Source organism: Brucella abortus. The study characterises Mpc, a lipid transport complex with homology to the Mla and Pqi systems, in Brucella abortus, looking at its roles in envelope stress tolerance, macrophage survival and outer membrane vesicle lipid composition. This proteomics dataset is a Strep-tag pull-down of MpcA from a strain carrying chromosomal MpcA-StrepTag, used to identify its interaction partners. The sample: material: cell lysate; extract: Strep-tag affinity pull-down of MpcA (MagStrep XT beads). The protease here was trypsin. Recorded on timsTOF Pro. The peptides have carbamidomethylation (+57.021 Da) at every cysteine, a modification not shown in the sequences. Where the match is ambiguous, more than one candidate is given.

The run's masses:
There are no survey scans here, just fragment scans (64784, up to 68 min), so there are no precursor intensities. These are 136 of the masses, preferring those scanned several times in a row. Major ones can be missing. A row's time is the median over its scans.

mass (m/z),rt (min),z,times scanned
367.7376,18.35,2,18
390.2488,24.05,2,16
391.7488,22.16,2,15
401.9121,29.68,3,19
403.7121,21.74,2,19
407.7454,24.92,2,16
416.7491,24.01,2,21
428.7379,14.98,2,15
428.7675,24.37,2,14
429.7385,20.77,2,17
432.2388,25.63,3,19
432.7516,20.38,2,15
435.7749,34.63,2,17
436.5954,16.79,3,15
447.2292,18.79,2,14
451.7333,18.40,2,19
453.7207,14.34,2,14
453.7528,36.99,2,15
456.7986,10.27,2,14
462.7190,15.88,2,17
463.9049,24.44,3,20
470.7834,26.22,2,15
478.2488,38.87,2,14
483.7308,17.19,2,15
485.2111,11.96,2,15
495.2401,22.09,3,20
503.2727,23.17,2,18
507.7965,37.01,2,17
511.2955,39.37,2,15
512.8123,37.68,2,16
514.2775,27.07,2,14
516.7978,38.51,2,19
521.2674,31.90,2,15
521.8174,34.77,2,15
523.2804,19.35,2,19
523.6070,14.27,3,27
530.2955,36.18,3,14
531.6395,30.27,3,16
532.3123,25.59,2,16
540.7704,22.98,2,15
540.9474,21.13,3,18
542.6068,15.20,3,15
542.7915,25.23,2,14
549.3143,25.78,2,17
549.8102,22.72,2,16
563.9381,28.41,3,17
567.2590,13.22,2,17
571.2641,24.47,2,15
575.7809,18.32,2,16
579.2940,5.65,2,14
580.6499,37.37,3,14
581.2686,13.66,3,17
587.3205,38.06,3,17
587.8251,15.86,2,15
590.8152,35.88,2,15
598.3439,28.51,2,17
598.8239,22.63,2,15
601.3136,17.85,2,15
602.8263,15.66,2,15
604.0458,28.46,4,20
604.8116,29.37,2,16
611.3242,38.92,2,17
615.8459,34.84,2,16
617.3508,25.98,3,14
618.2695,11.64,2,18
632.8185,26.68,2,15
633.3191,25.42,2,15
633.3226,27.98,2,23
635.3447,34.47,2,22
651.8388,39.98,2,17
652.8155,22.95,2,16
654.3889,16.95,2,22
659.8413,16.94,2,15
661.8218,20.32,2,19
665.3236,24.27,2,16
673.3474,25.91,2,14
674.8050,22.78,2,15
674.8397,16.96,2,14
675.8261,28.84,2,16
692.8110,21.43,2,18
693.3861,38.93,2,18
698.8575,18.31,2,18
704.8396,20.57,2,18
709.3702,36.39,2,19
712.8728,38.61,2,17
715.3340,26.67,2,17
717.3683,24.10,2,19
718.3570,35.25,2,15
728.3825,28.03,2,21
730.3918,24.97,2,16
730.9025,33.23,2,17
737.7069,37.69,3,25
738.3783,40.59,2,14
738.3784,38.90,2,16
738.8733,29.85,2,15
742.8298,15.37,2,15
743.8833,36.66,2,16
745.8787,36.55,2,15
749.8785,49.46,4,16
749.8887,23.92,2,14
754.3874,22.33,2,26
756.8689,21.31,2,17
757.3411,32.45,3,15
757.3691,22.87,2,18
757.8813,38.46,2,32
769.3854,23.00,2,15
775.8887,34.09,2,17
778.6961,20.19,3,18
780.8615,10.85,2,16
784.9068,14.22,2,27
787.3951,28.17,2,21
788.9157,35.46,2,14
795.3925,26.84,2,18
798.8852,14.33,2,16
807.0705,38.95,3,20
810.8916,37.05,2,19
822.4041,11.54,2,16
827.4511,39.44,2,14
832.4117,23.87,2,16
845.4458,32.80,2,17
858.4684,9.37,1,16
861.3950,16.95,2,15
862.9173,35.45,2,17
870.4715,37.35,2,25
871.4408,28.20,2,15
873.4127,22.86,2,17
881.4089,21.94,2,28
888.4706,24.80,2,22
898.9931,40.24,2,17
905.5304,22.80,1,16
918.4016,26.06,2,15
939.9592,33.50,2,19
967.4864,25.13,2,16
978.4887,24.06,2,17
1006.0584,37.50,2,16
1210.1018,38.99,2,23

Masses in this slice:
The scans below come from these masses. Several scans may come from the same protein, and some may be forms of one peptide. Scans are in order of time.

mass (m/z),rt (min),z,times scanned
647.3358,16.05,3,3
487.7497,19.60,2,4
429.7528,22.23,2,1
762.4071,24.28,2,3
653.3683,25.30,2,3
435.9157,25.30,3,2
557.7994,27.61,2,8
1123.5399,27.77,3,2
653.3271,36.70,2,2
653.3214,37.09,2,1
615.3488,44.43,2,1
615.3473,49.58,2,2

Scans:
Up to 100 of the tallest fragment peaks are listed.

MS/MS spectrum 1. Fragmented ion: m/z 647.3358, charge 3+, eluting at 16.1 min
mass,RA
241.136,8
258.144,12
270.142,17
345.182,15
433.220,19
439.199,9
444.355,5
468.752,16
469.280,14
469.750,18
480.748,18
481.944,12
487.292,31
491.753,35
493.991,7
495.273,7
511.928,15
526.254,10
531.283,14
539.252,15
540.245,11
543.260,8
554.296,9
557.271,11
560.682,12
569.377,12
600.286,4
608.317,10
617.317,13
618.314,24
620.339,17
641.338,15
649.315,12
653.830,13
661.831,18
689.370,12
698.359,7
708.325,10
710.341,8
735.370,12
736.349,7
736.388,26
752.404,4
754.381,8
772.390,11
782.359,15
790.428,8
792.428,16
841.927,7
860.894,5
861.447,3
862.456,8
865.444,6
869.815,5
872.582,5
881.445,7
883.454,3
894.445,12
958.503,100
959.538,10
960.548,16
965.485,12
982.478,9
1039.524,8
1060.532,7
Best hit: EKPAQAQQTPATAMPATAK [0.99]
Protein: LysM domain protein (BruAb1_0463, Q57ES6)
Assignments: 258.144 -> b_2; 270.142 -> internal-TPA; 345.182 -> y_7^2; 469.280 -> y_5-H2O; 487.292 -> y_5; 491.753 -> b_9^2; 554.296 -> b_5; 617.317 -> b_12-H2O^2; 641.338 -> parent-H2O^3; 661.831 -> b_13^2; 689.370 -> y_7; 735.370 -> b_7-H2O; 736.349 -> b_7-NH3; 772.390 -> y_8-H2O; 790.428 -> y_8; 841.927 -> y_17^2; 861.447 -> y_9; 881.445 -> b_8; 958.503 -> y_10; 965.485 -> b_9-NH3; 982.478 -> b_9

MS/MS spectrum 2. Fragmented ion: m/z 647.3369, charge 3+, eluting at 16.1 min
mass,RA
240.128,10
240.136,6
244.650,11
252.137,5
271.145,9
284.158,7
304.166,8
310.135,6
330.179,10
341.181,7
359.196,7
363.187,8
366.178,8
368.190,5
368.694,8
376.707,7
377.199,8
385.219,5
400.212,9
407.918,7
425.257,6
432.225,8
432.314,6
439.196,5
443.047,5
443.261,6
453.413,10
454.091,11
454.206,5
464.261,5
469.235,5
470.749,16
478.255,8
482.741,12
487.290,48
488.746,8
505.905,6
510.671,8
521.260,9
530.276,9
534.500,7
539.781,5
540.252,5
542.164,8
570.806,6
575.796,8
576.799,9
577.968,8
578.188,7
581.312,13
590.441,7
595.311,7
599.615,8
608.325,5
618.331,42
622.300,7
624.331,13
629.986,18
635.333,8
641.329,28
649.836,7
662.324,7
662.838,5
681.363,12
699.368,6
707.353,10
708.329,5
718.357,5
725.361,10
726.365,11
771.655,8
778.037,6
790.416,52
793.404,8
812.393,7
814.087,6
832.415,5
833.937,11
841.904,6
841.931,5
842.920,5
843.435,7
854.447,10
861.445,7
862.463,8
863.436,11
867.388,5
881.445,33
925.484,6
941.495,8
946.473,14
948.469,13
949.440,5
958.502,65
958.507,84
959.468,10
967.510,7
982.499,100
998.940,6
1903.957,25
Same precursor as scan 1 and at about the same time. Recurring here: scan 1's b_8, b_9, y_5, y_8, y_9, y_10 and y_17^2.
Best hit: EKPAQAQQTPATAMPATAK [0.99]
Protein: LysM domain protein (BruAb1_0463, Q57ES6)
Assignments: 240.136 -> b_2-H2O; 304.166 -> b_6-H2O^2; 341.181 -> internal-PATA; 368.190 -> b_7-H2O^2; 377.199 -> b_7^2; 432.225 -> b_8-H2O^2; 470.749 -> y_10-H2O^2; 482.741 -> b_9-H2O^2; 487.290 -> y_5; 530.276 -> y_11^2; 575.796 -> b_11^2; 618.331 -> y_6; 641.329 -> parent-H2O^3; 649.836 -> y_13-NH3^2; 718.357 -> b_14-H2O^2; 790.416 -> y_8; 793.404 -> y_16^2; 841.931 -> y_17^2; 843.435 -> y_9-H2O; 861.445 -> y_9; 863.436 -> b_8-H2O; 881.445 -> b_8; 958.502 -> y_10; 982.499 -> b_9

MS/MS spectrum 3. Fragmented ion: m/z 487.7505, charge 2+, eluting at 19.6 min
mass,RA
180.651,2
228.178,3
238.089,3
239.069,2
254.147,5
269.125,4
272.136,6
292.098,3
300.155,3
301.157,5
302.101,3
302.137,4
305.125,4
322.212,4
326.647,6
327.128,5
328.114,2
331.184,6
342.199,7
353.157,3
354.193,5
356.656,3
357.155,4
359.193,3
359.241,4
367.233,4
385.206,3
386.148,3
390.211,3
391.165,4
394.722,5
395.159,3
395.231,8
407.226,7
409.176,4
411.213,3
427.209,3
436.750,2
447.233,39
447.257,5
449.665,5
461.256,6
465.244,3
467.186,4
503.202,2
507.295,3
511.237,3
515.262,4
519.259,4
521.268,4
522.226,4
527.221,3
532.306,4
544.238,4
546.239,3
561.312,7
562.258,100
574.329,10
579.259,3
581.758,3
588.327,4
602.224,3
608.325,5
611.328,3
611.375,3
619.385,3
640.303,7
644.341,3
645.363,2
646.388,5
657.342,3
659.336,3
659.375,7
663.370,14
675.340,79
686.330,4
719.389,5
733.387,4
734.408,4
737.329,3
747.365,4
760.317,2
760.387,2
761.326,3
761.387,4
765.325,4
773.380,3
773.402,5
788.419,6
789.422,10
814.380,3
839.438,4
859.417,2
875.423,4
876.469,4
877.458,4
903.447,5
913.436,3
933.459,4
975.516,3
Best hit: ADLLDGTNR [0.99]
Protein: LysM domain protein (BruAb1_0463, Q57ES6)
Assignments: 272.136 -> y_2-NH3; 300.155 -> b_3; 342.199 -> internal-DLL; 390.211 -> y_3; 394.722 -> y_7^2; 395.231 -> b_4-H2O; 447.233 -> y_4; 544.238 -> y_5-H2O; 562.258 -> y_5; 657.342 -> y_6-H2O; 675.340 -> y_6; 686.330 -> b_7; 788.419 -> y_7; 903.447 -> y_8

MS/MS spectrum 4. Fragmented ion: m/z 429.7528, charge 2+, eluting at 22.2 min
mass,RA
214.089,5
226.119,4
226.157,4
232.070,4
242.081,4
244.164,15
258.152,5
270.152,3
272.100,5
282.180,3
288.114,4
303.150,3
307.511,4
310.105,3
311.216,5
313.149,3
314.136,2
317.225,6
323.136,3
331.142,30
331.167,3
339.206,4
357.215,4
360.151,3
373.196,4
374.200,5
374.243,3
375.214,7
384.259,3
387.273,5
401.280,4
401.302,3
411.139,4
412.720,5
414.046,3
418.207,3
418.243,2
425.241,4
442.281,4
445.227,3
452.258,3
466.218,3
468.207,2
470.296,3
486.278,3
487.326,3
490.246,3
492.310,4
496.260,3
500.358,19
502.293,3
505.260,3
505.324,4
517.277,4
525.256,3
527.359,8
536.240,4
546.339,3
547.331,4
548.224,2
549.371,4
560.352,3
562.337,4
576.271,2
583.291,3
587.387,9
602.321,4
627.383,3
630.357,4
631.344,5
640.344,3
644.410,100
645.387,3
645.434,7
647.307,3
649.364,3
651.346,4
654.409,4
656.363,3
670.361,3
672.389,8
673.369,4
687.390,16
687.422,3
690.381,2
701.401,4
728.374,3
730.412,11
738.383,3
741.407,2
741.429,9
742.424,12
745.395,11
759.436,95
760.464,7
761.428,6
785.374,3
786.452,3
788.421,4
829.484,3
Best hit: VDGSVIIR [0.90]
Protein: LysM domain protein (BruAb1_0463, Q57ES6)
Assignments: 357.215 -> internal-GSVI; 384.259 -> y_3-NH3; 500.358 -> y_4; 587.387 -> y_5; 627.383 -> y_6-NH3; 644.410 -> y_6; 741.429 -> y_7-H2O; 759.436 -> y_7

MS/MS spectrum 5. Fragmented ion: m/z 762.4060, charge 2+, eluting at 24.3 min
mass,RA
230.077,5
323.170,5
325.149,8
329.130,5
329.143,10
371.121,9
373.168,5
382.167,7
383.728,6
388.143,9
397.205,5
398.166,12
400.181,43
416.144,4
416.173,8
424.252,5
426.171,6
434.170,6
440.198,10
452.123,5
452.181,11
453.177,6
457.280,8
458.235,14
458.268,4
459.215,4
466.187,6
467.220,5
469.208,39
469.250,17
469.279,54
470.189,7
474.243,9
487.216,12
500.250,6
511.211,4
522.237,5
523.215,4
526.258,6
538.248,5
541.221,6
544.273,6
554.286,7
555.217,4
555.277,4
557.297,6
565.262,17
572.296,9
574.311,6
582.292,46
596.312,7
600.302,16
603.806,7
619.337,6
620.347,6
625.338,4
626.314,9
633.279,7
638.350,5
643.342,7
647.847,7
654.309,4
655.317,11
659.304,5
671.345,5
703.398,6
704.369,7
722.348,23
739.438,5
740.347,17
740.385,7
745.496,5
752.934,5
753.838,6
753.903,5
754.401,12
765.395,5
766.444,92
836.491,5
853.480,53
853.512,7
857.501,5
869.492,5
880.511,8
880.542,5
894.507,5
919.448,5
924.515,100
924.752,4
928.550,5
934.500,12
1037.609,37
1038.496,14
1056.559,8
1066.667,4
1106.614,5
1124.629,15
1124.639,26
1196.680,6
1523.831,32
Best hit: VDNASIASPVTPGPAK [0.90]
Protein: LysM domain protein (BruAb1_0463, Q57ES6)
Assignments: 230.077 -> internal-DN; 323.170 -> internal-PGPA; 329.143 -> b_3; 382.167 -> b_4-H2O; 383.728 -> y_8^2; 400.181 -> b_4; 469.208 -> b_5-H2O; 469.279 -> y_5; 470.189 -> b_5-NH3; 487.216 -> b_5; 582.292 -> b_6-H2O; 600.302 -> b_6; 643.342 -> a_7; 654.309 -> b_7-NH3; 671.345 -> b_7; 704.369 -> y_15-NH3^2; 740.347 -> b_8-H2O; 753.903 -> parent-NH3^2; 766.444 -> y_8; 853.480 -> y_9; 924.515 -> y_10; 1037.609 -> y_11; 1038.496 -> b_11-NH3; 1106.614 -> y_12-H2O; 1124.629 -> y_12

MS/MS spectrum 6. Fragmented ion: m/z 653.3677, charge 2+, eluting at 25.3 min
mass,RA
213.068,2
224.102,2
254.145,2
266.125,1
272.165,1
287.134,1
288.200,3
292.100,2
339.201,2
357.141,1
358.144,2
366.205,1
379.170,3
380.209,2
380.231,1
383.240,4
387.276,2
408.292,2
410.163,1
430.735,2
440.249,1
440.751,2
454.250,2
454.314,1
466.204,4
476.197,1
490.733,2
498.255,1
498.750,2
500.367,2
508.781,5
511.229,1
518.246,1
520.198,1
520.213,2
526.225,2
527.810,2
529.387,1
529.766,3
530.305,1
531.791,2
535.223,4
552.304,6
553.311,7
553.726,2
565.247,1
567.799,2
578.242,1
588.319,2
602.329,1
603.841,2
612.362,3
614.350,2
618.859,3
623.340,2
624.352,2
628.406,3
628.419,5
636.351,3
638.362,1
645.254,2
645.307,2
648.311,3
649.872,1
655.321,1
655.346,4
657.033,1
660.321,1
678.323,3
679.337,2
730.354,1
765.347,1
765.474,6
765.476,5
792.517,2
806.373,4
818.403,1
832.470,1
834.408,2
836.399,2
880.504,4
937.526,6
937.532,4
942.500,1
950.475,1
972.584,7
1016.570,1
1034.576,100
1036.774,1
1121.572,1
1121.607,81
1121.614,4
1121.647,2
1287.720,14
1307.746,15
Best hit: ALSPGDHQLVLR [0.99]
Protein: LysM domain protein (BruAb1_0463, Q57ES6)
Assignments: 254.145 -> b_3-H2O; 266.125 -> internal-HQ; 272.165 -> b_3; 288.200 -> y_2; 357.141 -> internal-SPGD; 383.240 -> y_6^2; 387.276 -> y_3; 440.751 -> y_7^2; 508.781 -> y_9-H2O^2; 552.304 -> y_10-H2O^2; 628.419 -> y_5; 648.311 -> internal-PGDHQL; 660.321 -> b_7-H2O; 678.323 -> b_7; 765.474 -> y_6; 806.373 -> b_8; 880.504 -> y_7; 937.526 -> y_8; 1016.570 -> y_9-H2O; 1034.576 -> y_9; 1121.607 -> y_10

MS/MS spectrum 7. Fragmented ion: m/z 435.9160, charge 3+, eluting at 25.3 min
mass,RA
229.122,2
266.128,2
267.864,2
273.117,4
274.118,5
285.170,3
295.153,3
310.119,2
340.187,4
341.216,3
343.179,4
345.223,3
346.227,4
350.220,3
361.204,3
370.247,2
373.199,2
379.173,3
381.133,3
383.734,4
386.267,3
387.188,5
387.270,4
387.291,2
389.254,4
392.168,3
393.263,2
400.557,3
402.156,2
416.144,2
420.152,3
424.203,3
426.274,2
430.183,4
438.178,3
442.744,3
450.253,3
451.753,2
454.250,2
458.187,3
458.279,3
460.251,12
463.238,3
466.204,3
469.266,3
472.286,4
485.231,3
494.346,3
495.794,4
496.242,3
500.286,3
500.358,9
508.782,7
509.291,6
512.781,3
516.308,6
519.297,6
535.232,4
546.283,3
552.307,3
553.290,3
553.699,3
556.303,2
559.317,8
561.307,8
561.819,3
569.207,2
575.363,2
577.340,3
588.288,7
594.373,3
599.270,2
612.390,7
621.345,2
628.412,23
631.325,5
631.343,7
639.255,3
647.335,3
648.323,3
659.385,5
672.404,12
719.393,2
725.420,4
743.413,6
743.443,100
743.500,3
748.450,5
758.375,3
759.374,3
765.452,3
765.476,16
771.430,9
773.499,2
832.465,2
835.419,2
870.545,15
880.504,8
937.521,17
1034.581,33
Same neutral mass as scan 6, in a different charge state and at about the same time. The peaks in common include that scan's y_3, y_5, y_6, y_7, y_8 and y_9.
Best hit: ALSPGDHQLVLR [0.99]
Protein: LysM domain protein (BruAb1_0463, Q57ES6)
Assignments: 370.247 -> y_3-NH3; 387.270 -> y_3; 438.178 -> internal-GDHQ; 469.266 -> y_8^2; 500.358 -> y_4; 508.782 -> y_9-H2O^2; 552.307 -> y_10-H2O^2; 561.307 -> y_10^2; 628.412 -> y_5; 748.450 -> y_6-NH3; 765.476 -> y_6; 880.504 -> y_7; 937.521 -> y_8; 1034.581 -> y_9

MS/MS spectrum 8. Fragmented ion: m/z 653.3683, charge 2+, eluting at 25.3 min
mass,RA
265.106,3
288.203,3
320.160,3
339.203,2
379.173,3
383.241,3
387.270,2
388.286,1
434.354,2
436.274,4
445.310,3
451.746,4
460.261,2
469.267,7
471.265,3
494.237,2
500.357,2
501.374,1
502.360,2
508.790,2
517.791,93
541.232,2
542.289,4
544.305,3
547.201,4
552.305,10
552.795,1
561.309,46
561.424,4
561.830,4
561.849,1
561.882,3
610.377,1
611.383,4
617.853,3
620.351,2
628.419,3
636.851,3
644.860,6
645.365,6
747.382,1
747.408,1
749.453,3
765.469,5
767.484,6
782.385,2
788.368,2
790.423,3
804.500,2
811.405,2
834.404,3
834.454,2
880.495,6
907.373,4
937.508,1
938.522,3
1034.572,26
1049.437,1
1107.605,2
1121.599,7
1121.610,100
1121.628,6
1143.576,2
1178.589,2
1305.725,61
The same precursor as scan 6 and at about the same time. Shared peaks include scan 6's y_3, y_5, y_6, y_6^2, y_7, y_8, y_9 and y_10.
Best hit: ALSPGDHQLVLR [0.99]
Protein: LysM domain protein (BruAb1_0463, Q57ES6)
Assignments: 288.203 -> y_2; 383.241 -> y_6^2; 387.270 -> y_3; 460.261 -> y_8-H2O^2; 469.267 -> y_8^2; 494.237 -> internal-DHQL; 500.357 -> y_4; 508.790 -> y_9-H2O^2; 517.791 -> y_9^2; 552.305 -> y_10-H2O^2; 552.795 -> y_10-NH3^2; 561.309 -> y_10^2; 611.383 -> y_5-NH3; 617.853 -> y_11^2; 628.419 -> y_5; 644.860 -> parent-NH3^2; 645.365 -> parent-NH3^2 iso1; 765.469 -> y_6; 788.368 -> b_8-H2O; 880.495 -> y_7; 937.508 -> y_8; 1034.572 -> y_9; 1121.610 -> y_10; 1305.725 -> parent

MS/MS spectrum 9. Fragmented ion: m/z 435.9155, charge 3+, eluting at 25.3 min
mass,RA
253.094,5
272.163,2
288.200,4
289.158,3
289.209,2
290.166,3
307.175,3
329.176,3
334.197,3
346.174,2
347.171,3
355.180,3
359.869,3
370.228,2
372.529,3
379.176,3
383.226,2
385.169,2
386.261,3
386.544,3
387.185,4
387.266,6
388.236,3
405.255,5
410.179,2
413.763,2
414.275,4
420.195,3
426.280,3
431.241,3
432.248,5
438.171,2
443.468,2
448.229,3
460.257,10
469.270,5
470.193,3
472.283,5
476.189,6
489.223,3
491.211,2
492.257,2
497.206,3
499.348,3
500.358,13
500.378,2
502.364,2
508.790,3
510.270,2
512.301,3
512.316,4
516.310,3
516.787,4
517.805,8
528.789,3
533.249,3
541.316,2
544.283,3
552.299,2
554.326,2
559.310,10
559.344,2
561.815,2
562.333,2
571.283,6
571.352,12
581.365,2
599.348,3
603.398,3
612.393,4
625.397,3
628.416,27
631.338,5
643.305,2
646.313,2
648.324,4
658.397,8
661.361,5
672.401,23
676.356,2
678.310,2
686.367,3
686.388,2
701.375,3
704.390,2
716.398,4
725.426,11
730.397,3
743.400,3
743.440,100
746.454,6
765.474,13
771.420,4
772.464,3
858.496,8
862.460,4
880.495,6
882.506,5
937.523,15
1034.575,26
The same precursor as scan 7 and at about the same time. Shared peaks include that scan's y_3, y_4, y_5, y_6, y_7, y_8, y_8^2 and y_9.
Best hit: ALSPGDHQLVLR [0.99]
Protein: LysM domain protein (BruAb1_0463, Q57ES6)
Assignments: 272.163 -> b_3; 288.200 -> y_2; 387.266 -> y_3; 432.248 -> y_7-NH3^2; 438.171 -> internal-GDHQ; 460.257 -> y_8-H2O^2; 469.270 -> y_8^2; 500.358 -> y_4; 508.790 -> y_9-H2O^2; 552.299 -> y_10-H2O^2; 628.416 -> y_5; 678.310 -> b_7; 765.474 -> y_6; 880.495 -> y_7; 937.523 -> y_8; 1034.575 -> y_9

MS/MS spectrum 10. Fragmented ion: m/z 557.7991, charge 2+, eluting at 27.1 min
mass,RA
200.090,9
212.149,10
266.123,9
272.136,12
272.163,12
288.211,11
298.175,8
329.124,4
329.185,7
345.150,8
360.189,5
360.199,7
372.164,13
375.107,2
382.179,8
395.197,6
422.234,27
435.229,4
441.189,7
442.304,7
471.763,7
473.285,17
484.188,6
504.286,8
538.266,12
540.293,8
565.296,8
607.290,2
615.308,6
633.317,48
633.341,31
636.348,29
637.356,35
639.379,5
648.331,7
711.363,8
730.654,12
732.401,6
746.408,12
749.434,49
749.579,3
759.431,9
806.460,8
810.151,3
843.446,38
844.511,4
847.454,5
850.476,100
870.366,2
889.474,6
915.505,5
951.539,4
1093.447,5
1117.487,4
Best hit: YTTIYLANR [0.99]
Protein: LysM domain protein (BruAb1_0463, Q57ES6)
Assignments: 272.136 -> y_2-NH3; 360.199 -> y_3; 473.285 -> y_4; 636.348 -> y_5; 732.401 -> y_6-NH3; 749.434 -> y_6; 850.476 -> y_7; 951.539 -> y_8

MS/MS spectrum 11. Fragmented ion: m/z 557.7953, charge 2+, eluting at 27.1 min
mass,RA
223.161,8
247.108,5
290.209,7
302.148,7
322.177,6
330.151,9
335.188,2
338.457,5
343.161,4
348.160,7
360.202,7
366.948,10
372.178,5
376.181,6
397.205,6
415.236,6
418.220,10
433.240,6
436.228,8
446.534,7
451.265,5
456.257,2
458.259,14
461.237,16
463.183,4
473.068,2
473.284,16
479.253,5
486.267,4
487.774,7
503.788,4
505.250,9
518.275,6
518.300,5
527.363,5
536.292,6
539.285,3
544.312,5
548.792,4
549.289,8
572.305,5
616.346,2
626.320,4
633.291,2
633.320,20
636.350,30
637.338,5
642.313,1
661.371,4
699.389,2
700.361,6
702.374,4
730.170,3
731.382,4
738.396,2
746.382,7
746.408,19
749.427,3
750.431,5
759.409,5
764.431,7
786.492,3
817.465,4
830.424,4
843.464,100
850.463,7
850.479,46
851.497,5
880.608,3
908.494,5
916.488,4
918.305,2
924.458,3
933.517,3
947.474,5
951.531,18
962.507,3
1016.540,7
The same precursor as scan 10 and at about the same time. The peaks in common include scan 10's y_3, y_4, y_5, y_6, y_7 and y_8.
Best hit: YTTIYLANR [0.90]
Protein: LysM domain protein (BruAb1_0463, Q57ES6)
Assignments: 247.108 -> b_2-H2O; 348.160 -> b_3-H2O; 360.202 -> y_3; 456.257 -> y_4-NH3; 461.237 -> b_4-H2O; 473.284 -> y_4; 479.253 -> b_4; 548.792 -> parent-H2O^2; 549.289 -> parent-NH3^2; 636.350 -> y_5; 642.313 -> b_5; 749.427 -> y_6; 850.479 -> y_7; 933.517 -> y_8-H2O; 951.531 -> y_8

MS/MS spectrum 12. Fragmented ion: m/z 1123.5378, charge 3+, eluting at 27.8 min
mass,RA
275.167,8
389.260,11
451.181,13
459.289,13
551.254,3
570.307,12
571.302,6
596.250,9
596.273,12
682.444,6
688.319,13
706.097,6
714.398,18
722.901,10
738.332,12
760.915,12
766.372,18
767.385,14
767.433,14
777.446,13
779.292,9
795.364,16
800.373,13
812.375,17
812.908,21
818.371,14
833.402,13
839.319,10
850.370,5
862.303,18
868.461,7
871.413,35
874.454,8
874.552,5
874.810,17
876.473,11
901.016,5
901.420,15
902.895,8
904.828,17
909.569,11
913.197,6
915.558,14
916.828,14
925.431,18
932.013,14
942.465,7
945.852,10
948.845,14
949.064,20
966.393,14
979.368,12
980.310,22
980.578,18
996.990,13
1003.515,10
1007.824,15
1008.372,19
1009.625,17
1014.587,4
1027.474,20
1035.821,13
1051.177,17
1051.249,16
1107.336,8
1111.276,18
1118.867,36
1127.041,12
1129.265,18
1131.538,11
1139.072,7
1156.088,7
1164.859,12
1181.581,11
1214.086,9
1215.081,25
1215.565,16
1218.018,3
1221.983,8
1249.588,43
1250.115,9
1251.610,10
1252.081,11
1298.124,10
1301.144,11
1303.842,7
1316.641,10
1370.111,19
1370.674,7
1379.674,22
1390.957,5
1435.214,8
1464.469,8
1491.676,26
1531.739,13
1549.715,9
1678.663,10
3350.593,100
Best hit: EAGENISAVAPAANQQAGSANTQADGAQDTAALQK [0.60]
Protein: LysM domain protein (BruAb1_0463, Q57ES6), if the peptide is right
Assignments: 275.167 -> y_2; 459.289 -> y_4; 596.273 -> b_6-H2O; 766.372 -> y_15^2; 871.413 -> b_9; 874.454 -> y_8; 925.431 -> b_10-NH3; 942.465 -> b_10; 1181.581 -> b_13; 1214.086 -> y_25^2; 1249.588 -> y_26^2; 1316.641 -> y_13; 1531.739 -> y_15

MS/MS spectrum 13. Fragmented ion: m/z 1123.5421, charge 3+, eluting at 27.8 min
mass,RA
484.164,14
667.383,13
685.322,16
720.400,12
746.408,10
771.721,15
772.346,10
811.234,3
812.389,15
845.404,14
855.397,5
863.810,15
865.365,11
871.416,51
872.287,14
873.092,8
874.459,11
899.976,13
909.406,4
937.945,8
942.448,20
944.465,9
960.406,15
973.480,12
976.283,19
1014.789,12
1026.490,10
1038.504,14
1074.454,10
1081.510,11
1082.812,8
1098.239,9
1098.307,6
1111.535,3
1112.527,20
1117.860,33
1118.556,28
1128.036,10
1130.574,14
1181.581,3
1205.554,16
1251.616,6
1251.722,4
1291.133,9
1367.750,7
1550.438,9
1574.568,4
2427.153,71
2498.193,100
Best hit: EAGENISAVAPAANQQAGSANTQADGAQDTAALQK [0.60]
Protein: LysM domain protein (BruAb1_0463, Q57ES6), if the peptide is right
Assignments: 484.164 -> b_5-NH3; 746.408 -> y_7; 772.346 -> b_8; 845.404 -> y_17^2; 871.416 -> b_9; 874.459 -> y_8; 942.448 -> b_10; 973.480 -> y_20^2; 1117.860 -> parent-NH3^3; 1181.581 -> b_13; 1205.554 -> y_25-NH3^2; 2427.153 -> y_25; 2498.193 -> y_26

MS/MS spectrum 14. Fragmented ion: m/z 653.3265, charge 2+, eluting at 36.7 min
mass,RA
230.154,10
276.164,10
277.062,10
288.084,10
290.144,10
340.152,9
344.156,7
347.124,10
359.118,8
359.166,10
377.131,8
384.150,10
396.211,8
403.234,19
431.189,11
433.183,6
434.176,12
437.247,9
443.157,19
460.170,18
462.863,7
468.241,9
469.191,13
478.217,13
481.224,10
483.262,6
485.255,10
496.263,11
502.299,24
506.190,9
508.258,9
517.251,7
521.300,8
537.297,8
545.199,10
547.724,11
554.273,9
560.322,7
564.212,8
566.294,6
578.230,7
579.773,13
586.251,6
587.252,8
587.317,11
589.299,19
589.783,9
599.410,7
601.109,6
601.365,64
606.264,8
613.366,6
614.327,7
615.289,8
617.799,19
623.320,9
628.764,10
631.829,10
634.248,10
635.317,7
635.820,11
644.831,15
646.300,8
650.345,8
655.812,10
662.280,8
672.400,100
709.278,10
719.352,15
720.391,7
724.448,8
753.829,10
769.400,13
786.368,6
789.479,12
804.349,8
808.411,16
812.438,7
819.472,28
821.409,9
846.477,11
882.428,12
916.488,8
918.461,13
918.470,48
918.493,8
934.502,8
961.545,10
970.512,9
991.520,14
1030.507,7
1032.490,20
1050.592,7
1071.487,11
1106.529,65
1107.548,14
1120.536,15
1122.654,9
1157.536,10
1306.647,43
Best hit: AGAN[+0.9840]GDFAVVLDR [0.98]
Protein: LysM domain protein (BruAb1_0463, Q57ES6)
Assignments: 288.084 -> internal-N[+0.9840]GD; 290.144 -> y_2; 359.118 -> internal-AN[+0.9840]GD; 403.234 -> y_3; 496.263 -> y_9^2; 502.299 -> y_4; 589.299 -> y_11^2; 601.365 -> y_5; 617.799 -> y_12^2; 634.248 -> b_7; 672.400 -> y_6; 804.349 -> b_9; 819.472 -> y_7; 916.488 -> y_8-H2O; 934.502 -> y_8; 991.520 -> y_9; 1106.529 -> y_10

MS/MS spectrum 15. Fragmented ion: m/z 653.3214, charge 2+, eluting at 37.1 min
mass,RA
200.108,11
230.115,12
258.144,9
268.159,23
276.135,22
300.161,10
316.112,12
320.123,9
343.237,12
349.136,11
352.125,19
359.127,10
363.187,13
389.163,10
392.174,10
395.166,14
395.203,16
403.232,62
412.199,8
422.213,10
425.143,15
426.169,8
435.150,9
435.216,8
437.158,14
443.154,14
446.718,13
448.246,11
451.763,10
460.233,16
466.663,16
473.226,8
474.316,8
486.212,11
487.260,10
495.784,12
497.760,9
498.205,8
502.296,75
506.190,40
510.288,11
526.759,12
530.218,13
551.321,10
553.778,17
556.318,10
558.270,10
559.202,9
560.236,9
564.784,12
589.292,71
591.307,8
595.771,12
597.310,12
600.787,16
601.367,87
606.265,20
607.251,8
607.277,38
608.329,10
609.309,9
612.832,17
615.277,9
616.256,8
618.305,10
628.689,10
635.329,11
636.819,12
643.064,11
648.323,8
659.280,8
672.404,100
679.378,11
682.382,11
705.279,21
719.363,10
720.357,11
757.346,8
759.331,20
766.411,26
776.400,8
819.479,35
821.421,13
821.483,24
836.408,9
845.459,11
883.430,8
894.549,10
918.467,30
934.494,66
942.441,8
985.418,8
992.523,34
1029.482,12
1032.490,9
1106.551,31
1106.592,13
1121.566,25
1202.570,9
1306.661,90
The same precursor as scan 14 and at about the same time. Recurring here: scan 14's y_3, y_4, y_5, y_6, y_7, y_8, y_10 and y_11^2.
Best hit: AGAN[+0.9840]GDFAVVLDR [0.85]
Protein: LysM domain protein (BruAb1_0463, Q57ES6)
Assignments: 320.123 -> internal-GDF; 403.232 -> y_3; 435.150 -> internal-N[+0.9840]GDF; 487.260 -> y_9-H2O^2; 502.296 -> y_4; 553.778 -> y_10^2; 589.292 -> y_11^2; 601.367 -> y_5; 672.404 -> y_6; 705.279 -> b_8; 819.479 -> y_7; 934.494 -> y_8; 1106.551 -> y_10

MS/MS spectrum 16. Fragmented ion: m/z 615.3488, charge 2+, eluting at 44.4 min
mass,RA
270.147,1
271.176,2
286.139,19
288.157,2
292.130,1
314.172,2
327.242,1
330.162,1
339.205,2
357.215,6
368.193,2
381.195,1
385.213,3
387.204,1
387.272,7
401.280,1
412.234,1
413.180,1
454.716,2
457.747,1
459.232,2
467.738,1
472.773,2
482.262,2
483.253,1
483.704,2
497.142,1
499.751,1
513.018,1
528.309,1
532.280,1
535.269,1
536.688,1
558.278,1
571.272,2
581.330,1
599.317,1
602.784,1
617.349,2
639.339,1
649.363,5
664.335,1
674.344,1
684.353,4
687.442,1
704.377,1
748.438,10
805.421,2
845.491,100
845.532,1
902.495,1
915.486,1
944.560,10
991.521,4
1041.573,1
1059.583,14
Best hit: AVDVPVFDVLR [0.99]
Protein: LysM domain protein (BruAb1_0463, Q57ES6)
Assignments: 271.176 -> y_2-NH3; 286.139 -> b_3; 314.172 -> internal-VDV; 357.215 -> a_4; 385.213 -> b_4; 387.272 -> y_3; 482.262 -> b_5; 581.330 -> b_6; 649.363 -> y_5; 748.438 -> y_6; 845.491 -> y_7; 944.560 -> y_8; 1041.573 -> y_9-H2O; 1059.583 -> y_9

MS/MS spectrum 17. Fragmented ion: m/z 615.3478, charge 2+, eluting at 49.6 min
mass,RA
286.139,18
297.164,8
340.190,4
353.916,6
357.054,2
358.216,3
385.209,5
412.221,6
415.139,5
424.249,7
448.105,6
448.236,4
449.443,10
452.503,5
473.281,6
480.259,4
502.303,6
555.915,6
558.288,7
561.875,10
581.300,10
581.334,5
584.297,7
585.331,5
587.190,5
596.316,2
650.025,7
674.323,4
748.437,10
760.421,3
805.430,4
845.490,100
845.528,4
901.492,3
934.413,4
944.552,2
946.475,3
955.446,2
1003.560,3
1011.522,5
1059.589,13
Same precursor as scan 16, but 5 min later. The peaks in common include that scan's b_3, b_4, b_6, y_6, y_7, y_8 and y_9.
Best hit: AVDVPVFDVLR [0.99]
Protein: LysM domain protein (BruAb1_0463, Q57ES6)
Assignments: 286.139 -> b_3; 385.209 -> b_4; 502.303 -> y_4; 581.334 -> b_6; 748.437 -> y_6; 845.490 -> y_7; 944.552 -> y_8; 1059.589 -> y_9

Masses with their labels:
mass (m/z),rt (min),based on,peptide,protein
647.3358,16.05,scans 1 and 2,EKPAQAQQTPATAMPATAK,LysM domain protein (Q57ES6)
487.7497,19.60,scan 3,ADLLDGTNR,LysM domain protein (Q57ES6)
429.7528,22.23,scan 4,VDGSVIIR,LysM domain protein (Q57ES6)
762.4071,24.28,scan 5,VDNASIASPVTPGPAK,LysM domain protein (Q57ES6)
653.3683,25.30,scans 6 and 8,ALSPGDHQLVLR,LysM domain protein (Q57ES6)
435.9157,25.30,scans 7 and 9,ALSPGDHQLVLR,LysM domain protein (Q57ES6)
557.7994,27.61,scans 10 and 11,YTTIYLANR,LysM domain protein (Q57ES6)
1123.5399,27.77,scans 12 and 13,EAGENISAVAPAANQQAGSANTQADGAQDTAALQK (uncertain),"LysM domain protein (Q57ES6), if the peptide is right"
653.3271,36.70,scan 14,AGAN[+0.9840]GDFAVVLDR,LysM domain protein (Q57ES6)
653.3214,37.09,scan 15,AGAN[+0.9840]GDFAVVLDR,LysM domain protein (Q57ES6)
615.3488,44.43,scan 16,AVDVPVFDVLR,LysM domain protein (Q57ES6)
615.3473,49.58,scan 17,AVDVPVFDVLR,LysM domain protein (Q57ES6)

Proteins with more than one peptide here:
- Scans 1, 2, 3, 4, 5, 6, 7, 8, 9, 10, 11, 14, 15, 16 and 17: 8 peptides of LysM domain protein (BruAb1_0463, Q57ES6). These scans cover residues 36-81, 114-138, 279-287, 334-341 and 360-368 of its 404 residues. Scans 12 and 13 may belong here too.